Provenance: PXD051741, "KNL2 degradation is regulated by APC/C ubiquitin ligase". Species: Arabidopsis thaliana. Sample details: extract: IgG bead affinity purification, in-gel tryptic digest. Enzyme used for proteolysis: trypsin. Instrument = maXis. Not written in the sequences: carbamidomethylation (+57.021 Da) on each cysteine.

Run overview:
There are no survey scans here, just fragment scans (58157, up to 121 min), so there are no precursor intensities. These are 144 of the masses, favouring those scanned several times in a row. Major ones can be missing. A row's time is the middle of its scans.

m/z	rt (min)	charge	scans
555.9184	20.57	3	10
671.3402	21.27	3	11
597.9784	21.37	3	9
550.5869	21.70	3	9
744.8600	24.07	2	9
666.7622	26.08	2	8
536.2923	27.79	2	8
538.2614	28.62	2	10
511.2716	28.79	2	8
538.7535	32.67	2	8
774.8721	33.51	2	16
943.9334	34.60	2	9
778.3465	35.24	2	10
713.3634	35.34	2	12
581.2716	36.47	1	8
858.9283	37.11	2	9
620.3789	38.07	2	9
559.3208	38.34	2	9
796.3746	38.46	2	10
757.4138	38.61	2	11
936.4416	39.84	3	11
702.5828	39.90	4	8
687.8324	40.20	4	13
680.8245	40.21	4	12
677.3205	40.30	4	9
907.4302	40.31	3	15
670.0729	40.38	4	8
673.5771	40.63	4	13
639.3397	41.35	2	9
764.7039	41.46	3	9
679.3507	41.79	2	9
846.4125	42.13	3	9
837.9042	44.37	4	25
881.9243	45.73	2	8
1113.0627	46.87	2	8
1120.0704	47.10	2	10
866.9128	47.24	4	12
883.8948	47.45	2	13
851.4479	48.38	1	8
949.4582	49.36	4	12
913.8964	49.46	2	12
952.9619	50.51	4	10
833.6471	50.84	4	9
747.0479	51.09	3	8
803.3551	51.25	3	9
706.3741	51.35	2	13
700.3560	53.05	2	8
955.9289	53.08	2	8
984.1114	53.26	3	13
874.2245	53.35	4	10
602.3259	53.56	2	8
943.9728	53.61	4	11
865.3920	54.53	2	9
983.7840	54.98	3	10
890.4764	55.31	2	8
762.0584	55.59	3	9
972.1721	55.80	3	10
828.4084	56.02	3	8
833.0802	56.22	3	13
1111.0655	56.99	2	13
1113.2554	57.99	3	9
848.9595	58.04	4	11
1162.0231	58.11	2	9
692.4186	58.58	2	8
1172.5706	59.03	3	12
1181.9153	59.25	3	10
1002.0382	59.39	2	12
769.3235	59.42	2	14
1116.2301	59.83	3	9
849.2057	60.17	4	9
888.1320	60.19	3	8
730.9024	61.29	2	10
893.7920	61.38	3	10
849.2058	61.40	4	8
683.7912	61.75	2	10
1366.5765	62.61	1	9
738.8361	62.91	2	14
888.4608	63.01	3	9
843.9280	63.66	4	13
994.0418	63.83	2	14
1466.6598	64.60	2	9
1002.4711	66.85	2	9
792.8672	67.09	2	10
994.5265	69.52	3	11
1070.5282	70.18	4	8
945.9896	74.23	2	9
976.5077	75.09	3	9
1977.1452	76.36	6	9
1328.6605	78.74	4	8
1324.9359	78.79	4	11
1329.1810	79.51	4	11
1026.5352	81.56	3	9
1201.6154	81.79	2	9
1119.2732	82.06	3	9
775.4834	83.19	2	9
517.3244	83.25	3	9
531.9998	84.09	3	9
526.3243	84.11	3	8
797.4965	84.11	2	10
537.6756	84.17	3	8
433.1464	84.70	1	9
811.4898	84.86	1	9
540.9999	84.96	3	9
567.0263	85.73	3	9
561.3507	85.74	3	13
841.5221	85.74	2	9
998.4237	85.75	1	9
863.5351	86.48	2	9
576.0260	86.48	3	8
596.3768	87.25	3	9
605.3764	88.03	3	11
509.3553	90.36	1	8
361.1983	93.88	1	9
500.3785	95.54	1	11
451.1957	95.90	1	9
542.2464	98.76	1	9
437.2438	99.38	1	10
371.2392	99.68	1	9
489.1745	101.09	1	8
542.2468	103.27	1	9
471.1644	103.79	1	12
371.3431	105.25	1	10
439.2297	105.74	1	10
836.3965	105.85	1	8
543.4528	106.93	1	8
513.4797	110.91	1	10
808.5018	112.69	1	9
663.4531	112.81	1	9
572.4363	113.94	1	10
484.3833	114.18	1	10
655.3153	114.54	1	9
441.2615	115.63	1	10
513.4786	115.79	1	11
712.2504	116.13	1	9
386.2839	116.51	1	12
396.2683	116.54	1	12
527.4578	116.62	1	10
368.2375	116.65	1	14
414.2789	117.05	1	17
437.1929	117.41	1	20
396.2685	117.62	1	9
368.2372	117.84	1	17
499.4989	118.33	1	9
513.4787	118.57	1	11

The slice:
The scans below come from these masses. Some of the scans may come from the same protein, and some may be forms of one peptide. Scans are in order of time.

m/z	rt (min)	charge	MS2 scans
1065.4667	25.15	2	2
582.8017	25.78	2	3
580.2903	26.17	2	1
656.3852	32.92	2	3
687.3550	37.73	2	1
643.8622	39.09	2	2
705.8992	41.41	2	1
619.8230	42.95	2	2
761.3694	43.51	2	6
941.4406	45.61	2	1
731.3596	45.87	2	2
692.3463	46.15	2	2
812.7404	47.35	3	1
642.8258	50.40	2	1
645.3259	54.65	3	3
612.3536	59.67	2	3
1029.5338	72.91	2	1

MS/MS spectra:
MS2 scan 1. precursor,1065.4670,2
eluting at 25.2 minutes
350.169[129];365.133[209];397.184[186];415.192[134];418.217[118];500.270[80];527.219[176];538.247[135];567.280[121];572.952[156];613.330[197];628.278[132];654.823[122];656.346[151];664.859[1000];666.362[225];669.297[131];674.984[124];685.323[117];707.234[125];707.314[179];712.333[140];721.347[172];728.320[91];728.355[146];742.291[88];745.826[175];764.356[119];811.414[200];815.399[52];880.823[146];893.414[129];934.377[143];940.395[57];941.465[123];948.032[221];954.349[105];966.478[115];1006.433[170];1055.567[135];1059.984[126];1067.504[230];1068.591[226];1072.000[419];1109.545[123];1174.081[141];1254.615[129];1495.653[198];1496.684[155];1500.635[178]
Sequences that fit: {"GGQTAESSDTSGVSDSDLSTTK": "uncertain, 60%"}
From: Protein PARALOG OF AIPP2 (PAIPP2, F4KE59), if the peptide is right
Annotation:
397.18,b5-H2O
415.19,b5
527.22,b6-NH3
934.38,b10
1109.55,y11

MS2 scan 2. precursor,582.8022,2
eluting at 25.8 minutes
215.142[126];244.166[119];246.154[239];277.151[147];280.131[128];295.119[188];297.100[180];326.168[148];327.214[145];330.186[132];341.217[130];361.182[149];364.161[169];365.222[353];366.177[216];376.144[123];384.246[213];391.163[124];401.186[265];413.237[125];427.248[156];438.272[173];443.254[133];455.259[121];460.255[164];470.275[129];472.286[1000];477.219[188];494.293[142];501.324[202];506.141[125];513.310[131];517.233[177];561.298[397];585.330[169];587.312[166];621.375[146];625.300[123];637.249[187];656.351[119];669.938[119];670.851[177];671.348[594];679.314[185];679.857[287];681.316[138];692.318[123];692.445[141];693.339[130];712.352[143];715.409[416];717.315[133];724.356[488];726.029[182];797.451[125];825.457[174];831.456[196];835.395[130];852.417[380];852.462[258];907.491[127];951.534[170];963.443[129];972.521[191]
Sequences that fit: {"AIQQYTVDAR": "secure, 99%"}
From: Phytochrome B (PHYB, P14713) (or a close relative)
Annotation:
246.15,y2
361.18,y3
460.26,y4
561.30,y5
724.36,y6
835.40,y7-NH3
852.42,y7
963.44,y8-NH3

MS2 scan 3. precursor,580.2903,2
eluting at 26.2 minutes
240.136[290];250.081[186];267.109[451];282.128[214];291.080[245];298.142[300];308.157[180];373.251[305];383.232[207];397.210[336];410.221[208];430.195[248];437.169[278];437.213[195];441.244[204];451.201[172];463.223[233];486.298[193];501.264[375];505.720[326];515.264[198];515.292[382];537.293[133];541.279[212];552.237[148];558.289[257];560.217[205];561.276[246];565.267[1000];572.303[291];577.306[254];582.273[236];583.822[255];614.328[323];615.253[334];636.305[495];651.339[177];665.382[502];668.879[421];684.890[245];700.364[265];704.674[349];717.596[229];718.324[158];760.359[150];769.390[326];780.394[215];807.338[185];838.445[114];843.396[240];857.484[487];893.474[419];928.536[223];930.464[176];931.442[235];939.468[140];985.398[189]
Sequences that fit: {"EHLEYDVVR": "uncertain, 50%"}
From: RNA cytidine acetyltransferase 1 (At1g10490, Q9XIK4), if the peptide is right
Annotation:
267.11,b2
373.25,y3
651.34,y5
780.39,y6
893.47,y7

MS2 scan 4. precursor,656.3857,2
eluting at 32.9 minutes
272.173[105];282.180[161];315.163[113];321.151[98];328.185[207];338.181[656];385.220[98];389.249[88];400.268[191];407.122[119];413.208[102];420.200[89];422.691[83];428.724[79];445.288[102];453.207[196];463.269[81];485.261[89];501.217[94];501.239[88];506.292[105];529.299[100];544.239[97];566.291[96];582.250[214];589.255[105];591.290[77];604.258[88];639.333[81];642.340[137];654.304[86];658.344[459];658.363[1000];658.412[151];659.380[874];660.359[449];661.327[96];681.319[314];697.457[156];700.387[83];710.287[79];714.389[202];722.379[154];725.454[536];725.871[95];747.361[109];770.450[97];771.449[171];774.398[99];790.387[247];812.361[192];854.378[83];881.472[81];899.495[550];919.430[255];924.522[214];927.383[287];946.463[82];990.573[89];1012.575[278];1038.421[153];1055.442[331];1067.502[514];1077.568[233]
Sequences that fit: {"VSLLEEQIKPR": "probable, 90%"}
From: RNA cytidine acetyltransferase 1 (At1g10490, Q9XIK4)
Annotation:
272.17,y2
282.18,b3-H2O
400.27,y3
770.45,y6
881.47,y7-H2O
899.50,y7
1012.58,y8

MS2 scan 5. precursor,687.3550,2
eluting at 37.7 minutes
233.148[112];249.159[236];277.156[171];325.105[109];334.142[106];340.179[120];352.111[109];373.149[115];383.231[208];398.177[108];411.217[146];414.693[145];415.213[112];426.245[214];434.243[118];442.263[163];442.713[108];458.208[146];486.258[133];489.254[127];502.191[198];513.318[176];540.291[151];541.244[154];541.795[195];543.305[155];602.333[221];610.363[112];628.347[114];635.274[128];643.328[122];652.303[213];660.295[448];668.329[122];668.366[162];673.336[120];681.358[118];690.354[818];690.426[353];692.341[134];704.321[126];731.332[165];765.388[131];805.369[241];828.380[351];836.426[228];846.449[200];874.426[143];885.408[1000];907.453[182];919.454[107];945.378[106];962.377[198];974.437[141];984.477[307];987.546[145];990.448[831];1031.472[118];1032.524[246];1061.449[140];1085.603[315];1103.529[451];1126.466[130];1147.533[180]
Sequences that fit: {"LLYVGPPNETDR": "probable, 90%"}
From: Calmodulin-interacting protein 111 (CIP111, Q9LET7)
Annotation:
414.69,y7++
731.33,y6
828.38,y7
885.41,y8
984.48,y9
1147.53,y10

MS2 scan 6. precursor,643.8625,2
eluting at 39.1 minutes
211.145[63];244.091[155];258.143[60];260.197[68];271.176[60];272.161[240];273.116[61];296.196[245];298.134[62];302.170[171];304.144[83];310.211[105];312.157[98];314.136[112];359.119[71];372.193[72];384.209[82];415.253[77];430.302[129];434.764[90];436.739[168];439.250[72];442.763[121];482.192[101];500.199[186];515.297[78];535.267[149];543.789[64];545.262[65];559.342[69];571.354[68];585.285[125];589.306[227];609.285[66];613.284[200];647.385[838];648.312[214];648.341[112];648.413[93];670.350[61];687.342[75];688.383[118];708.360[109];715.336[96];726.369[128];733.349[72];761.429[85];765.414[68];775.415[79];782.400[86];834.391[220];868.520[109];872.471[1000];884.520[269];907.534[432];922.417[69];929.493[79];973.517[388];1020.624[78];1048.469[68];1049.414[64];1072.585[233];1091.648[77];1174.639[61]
Sequences that fit: {"LTVTPSEEGILK": "secure, 99%"}
From: Tetratricopeptide repeat (TPR)-like superfamily protein (TRAPPC8, F4KCR0)
Annotation:
260.20,y2
296.20,b3-H2O
302.17,internal-TVT
314.14,internal-PSE
415.25,b4
430.30,y4
436.74,y8++
500.20,internal-PSEEG
559.34,y5
613.28,internal-PSEEGI
688.38,y6
775.42,y7
872.47,y8
973.52,y9
1072.59,y10

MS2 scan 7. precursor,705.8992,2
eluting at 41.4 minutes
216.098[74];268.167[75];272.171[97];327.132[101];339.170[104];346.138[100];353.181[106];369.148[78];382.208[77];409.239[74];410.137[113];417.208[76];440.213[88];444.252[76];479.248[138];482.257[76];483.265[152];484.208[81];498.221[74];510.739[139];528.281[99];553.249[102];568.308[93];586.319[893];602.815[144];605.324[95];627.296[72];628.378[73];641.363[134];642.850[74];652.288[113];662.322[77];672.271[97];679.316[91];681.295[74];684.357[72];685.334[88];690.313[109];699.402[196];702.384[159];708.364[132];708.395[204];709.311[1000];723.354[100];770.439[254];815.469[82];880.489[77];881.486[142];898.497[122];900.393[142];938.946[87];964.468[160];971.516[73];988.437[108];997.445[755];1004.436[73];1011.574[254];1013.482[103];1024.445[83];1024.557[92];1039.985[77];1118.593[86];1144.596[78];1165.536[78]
Sequences that fit: {"AISQLQALPGGDIK": "probable, 90%"}
From: Phytochrome B (PHYB, P14713)
Annotation:
268.17,internal-LPG
327.13,internal-PGGD
382.21,b4-H2O
440.21,internal-PGGDI
568.31,y6-H2O
586.32,y6
605.32,y12-NH3++
641.36,b6
699.40,y7
770.44,y8
880.49,y9-H2O
898.50,y9
1011.57,y10

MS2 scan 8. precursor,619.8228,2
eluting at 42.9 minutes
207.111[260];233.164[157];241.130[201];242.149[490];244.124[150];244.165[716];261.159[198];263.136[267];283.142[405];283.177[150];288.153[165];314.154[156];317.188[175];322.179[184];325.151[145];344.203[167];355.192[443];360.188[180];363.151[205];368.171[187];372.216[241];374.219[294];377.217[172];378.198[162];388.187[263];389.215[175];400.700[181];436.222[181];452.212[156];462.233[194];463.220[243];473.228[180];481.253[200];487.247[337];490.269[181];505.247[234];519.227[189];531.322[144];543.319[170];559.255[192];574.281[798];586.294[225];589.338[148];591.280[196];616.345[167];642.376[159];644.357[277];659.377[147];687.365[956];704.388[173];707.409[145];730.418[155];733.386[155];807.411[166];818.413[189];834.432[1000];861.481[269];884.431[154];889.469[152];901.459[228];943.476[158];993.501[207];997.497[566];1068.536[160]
Sequences that fit: {"GLAYFISDQPK": "secure, 99%"}
From: Tetratricopeptide repeat (TPR)-like superfamily protein (TRAPPC8, F4KCR0)
Annotation:
242.15,b3
244.17,y2
355.19,y3-NH3
463.22,internal-FISD
487.25,y4
574.28,y5
687.37,y6
834.43,y7
997.50,y8
1068.54,y9

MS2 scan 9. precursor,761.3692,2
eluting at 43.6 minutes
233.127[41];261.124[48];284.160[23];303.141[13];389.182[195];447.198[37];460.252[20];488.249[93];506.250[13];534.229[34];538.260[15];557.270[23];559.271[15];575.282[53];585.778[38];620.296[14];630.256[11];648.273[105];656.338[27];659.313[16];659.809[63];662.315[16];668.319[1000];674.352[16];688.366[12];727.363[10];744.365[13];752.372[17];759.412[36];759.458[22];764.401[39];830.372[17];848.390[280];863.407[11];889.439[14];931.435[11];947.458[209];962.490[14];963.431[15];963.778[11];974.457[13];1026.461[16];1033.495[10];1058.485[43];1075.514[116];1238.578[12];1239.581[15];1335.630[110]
Sequences that fit: {"[Acetyl]-M[Oxidation]LGSKVYHSQEGK": "favoured, 70%"}
From: Protein PARALOG OF AIPP2 (PAIPP2, F4KE59), if the peptide is right
Annotation:
303.14,b2
447.20,b4
557.27,b5-H2O
575.28,b5
656.34,b6-H2O
659.81,b11++
674.35,b6
752.37,p-H2O++
830.37,y7-H2O
848.39,y7
947.46,y8
974.46,b8

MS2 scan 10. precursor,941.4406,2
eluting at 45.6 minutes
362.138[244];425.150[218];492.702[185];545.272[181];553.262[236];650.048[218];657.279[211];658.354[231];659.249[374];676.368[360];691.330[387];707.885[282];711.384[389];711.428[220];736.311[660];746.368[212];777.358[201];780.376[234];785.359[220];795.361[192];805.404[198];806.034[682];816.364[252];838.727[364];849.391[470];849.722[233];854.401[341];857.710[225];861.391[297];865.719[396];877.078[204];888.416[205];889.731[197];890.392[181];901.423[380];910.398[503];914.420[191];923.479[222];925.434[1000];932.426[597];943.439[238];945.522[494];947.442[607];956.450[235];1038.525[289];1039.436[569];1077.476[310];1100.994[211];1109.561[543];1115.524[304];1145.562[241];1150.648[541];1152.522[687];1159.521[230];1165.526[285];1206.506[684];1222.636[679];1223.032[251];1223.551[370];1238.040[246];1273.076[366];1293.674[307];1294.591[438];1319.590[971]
Sequences that fit: {"FTNSLLEDTDLNEDQK": "probable, 90%"}
From: a variant or close relative of Phytochrome B (PHYB, P14713)
Annotation:
545.27,b5-H2O
658.35,b6-H2O
676.37,b6
746.37,y6
805.40,b7
861.39,y7
932.43,p-H2O++
1077.48,y9
1206.51,y10
1319.59,y11
Probable co-eluting peptide: YGGM[Oxidation]YALALAYSGTANNK (2+, m/z 940.94): b4 425.15, b6 659.25, y7 691.33, y8 854.40, y9 925.43, b9 956.45, y11 1109.56, y12 1222.64, y13 1293.67

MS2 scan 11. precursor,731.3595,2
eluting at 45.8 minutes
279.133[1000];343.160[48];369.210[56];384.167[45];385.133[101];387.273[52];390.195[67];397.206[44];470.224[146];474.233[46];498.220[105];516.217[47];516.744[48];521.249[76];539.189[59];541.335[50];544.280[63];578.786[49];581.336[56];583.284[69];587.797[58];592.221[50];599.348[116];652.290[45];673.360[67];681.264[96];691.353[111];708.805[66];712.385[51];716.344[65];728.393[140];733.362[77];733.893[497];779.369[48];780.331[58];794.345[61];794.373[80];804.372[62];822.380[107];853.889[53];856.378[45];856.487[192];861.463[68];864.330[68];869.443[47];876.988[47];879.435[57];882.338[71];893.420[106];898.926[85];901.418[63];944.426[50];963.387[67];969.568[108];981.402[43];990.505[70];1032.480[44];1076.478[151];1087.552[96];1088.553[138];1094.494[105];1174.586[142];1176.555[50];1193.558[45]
Sequences that fit: {"WTSPEGLGLSVCR": "probable, 90%"}
From: Phytochrome B (PHYB, P14713) (or a close relative)
Annotation:
521.25,y4
544.28,y10++
578.79,y11-H2O++
587.80,y11++
691.35,y6
861.46,y8
990.51,y9
1087.55,y10
1174.59,y11

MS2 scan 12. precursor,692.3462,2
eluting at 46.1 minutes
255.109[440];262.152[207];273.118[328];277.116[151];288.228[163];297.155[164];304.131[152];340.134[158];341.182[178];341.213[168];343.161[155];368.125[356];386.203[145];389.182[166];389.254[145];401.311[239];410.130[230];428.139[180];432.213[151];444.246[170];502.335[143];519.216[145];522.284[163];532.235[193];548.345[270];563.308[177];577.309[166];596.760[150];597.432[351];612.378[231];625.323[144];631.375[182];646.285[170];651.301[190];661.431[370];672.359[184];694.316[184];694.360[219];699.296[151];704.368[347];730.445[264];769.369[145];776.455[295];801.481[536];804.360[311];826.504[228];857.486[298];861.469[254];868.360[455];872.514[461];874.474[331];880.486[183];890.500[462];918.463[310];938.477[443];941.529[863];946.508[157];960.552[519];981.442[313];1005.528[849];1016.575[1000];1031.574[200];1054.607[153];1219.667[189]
Sequences that fit: {"M[Oxidation]GYGSAAVELLTR": "secure, 99%"}
From: RNA cytidine acetyltransferase 1 (At1g10490, Q9XIK4) (or a close relative)
Annotation:
304.13,b3-CH4SO
340.13,a3
368.13,b3
389.25,y3
502.34,y4
519.22,b6-CH4SO
631.38,y5
730.45,y6
801.48,y7
872.51,y8
941.53,y9-H2O
1016.58,y10

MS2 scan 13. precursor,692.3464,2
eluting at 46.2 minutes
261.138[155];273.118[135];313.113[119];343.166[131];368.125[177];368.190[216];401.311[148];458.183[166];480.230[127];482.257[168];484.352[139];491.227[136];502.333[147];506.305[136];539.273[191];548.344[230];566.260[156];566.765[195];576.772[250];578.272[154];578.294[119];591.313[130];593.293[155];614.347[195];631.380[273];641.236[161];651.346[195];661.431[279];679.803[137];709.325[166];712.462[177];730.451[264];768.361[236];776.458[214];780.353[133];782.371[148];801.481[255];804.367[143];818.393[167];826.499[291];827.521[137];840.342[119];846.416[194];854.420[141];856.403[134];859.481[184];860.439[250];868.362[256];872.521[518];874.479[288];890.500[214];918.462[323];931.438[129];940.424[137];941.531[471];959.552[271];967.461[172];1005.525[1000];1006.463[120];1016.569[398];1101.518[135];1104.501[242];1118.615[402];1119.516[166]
The same precursor as scan 12 and at about the same time. The peaks in common include that scan's b3, y4, y5, y6, y7, y8 and y10.
Sequences that fit: {"M[Oxidation]GYGSAAVELLTR": "secure, 99%"}
From: RNA cytidine acetyltransferase 1 (At1g10490, Q9XIK4) (or a close relative)
Annotation:
368.13,b3
502.33,y4
614.35,y5-NH3
631.38,y5
730.45,y6
801.48,y7
872.52,y8
941.53,y9-H2O
959.55,y9
1016.57,y10

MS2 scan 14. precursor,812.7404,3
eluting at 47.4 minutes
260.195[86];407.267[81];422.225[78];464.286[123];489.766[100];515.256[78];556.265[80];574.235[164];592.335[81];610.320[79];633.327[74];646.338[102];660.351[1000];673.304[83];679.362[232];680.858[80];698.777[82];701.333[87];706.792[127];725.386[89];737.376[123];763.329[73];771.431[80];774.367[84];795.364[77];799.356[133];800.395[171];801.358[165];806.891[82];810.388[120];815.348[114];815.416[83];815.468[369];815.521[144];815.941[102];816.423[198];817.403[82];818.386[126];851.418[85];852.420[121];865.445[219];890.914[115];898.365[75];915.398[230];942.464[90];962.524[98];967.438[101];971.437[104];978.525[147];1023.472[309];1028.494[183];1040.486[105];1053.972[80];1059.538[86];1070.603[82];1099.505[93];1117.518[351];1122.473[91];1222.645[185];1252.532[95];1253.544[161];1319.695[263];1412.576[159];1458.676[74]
Sequences that fit: {"LGKPPSSM[Oxidation]ESSPPFIWSGLSSTK": "probable, 90%"}
From: Tetratricopeptide repeat (TPR)-like superfamily protein (TRAPPC8, F4KCR0)
Annotation:
422.23,y4
489.77,y9++
592.34,y6
660.35,y12++
679.36,y7
865.45,y8
978.53,y9
1099.51,b11-H2O
1117.52,b11
1222.65,y11
1319.70,y12

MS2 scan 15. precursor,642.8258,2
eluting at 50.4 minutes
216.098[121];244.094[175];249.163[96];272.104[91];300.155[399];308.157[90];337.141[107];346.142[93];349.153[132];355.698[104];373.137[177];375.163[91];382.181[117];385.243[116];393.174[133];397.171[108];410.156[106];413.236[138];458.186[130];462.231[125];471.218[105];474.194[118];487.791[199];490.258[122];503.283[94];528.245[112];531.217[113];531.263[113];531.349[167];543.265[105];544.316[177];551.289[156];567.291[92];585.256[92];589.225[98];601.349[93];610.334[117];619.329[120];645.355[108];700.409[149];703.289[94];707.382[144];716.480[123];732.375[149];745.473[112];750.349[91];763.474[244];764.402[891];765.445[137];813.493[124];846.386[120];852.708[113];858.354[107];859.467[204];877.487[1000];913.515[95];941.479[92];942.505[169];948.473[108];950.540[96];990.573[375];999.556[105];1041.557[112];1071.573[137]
Sequences that fit: {"NEEFSFGTIIK": "probable, 90%"}
From: RING-type E3 ubiquitin transferase (At1g52780, F4IEK8)
Annotation:
216.10,a2
244.09,b2
373.14,b3
531.35,y5
589.23,b5-H2O
765.45,y7
1041.56,y9

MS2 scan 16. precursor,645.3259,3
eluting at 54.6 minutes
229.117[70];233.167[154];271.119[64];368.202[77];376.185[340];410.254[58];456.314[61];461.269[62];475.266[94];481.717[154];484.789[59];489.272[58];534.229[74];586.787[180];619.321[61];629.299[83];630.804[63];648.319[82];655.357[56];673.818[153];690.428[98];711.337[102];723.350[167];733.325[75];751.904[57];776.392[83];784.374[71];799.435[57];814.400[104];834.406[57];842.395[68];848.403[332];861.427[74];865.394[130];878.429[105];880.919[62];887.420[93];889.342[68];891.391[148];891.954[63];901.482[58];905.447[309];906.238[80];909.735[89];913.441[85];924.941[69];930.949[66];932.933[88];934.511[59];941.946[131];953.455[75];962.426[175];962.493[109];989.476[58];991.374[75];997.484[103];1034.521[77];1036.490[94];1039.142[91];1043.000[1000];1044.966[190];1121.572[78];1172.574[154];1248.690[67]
Sequences that fit: {"LFDIVSSPLASFHESER": "probable, 90%"}
From: Tetratricopeptide repeat (TPR)-like superfamily protein (TRAPPC8, F4KCR0)
Annotation:
233.17,a2
376.19,b3
481.72,y8++
489.27,b4
586.79,y10++
673.82,y12++
723.35,y13++
891.39,y7
962.43,y8
1172.57,y10

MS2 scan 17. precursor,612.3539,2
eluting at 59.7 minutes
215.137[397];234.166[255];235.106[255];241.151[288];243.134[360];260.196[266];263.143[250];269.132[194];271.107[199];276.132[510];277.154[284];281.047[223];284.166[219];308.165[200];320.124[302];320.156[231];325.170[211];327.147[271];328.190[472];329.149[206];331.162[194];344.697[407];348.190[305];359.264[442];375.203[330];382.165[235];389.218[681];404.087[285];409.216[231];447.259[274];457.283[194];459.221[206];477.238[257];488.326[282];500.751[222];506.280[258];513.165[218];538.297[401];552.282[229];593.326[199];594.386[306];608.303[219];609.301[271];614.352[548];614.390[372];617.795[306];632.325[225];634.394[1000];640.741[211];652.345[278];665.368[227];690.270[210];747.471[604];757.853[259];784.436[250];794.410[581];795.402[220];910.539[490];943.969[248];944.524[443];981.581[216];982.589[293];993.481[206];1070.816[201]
Sequences that fit: {"ELAYIFQVIK": "secure, 99%"}
From: a variant or close relative of Phytochrome B (PHYB, P14713)
Annotation:
215.14,a2
243.13,b2
260.20,y2
348.19,internal-LAY
359.26,y3
375.20,internal-FQV
389.22,internal-IFQ
447.26,y7-NH3++
459.22,b4-H2O
477.24,b4
552.28,internal-YIFQ
634.39,y5
747.47,y6
910.54,y7
981.58,y8

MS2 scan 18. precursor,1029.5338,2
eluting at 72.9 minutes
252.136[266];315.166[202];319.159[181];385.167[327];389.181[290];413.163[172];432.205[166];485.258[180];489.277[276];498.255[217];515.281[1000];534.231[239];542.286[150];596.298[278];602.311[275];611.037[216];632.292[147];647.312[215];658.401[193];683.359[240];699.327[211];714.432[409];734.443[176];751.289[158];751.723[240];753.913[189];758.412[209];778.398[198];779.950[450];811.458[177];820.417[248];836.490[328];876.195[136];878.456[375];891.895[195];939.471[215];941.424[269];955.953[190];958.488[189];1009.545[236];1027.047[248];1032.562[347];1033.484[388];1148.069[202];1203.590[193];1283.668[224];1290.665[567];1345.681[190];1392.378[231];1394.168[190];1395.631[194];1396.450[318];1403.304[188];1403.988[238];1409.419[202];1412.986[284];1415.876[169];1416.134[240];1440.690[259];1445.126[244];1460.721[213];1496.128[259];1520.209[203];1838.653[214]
Sequences that fit: {"IEELLDPELLDQFAIGDK": "probable, 90%"}
From: RNA cytidine acetyltransferase 1 (At1g10490, Q9XIK4)
Annotation:
319.16,y3
485.26,b4
778.40,y7
939.47,b8
1345.68,y12
1460.72,y13

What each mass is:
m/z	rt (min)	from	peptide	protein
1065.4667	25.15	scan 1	GGQTAESSDTSGVSDSDLSTTK (uncertain)	PAIPP2, if the peptide is right
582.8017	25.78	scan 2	AIQQYTVDAR	PHYB (or a close relative)
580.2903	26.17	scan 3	EHLEYDVVR (uncertain)	At1g10490, if the peptide is right
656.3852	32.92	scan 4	VSLLEEQIKPR	At1g10490
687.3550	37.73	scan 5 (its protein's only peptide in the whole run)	LLYVGPPNETDR	CIP111 (rests on one peptide)
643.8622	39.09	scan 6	LTVTPSEEGILK	TRAPPC8
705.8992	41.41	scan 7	AISQLQALPGGDIK	PHYB
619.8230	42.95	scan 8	GLAYFISDQPK	TRAPPC8
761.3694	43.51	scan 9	[Acetyl]-M[Oxidation]LGSKVYHSQEGK (uncertain)	PAIPP2, if the peptide is right
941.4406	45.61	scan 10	FTNSLLEDTDLNEDQK	a variant or close relative of PHYB
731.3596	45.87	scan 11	WTSPEGLGLSVCR	PHYB (or a close relative)
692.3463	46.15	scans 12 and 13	M[Oxidation]GYGSAAVELLTR	At1g10490 (or a close relative)
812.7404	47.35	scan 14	LGKPPSSM[Oxidation]ESSPPFIWSGLSSTK	TRAPPC8
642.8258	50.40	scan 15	NEEFSFGTIIK	RING-type E3 ubiquitin transferase (F4IEK8)
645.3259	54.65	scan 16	LFDIVSSPLASFHESER	TRAPPC8
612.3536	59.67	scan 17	ELAYIFQVIK	a variant or close relative of PHYB
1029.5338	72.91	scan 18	IEELLDPELLDQFAIGDK	At1g10490

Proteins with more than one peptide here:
- Scans 2, 7, 10, 11 and 17: 5 peptides of Phytochrome B (PHYB, P14713) or of its close relatives.
- Scans 4, 12, 13 and 18: 3 peptides of RNA cytidine acetyltransferase 1 (At1g10490, Q9XIK4). These scans cover residues 628-640, 672-682 and 956-973 of its 1028 residues. 1 of the peptides could also come from a close relative. Scan 3 may belong here too.
- Scans 6, 8, 14 and 16: 4 peptides of Tetratricopeptide repeat (TPR)-like superfamily protein (TRAPPC8, F4KCR0). These scans cover residues 379-389, 728-739, 1040-1056 and 1191-1213 of its 1272 residues.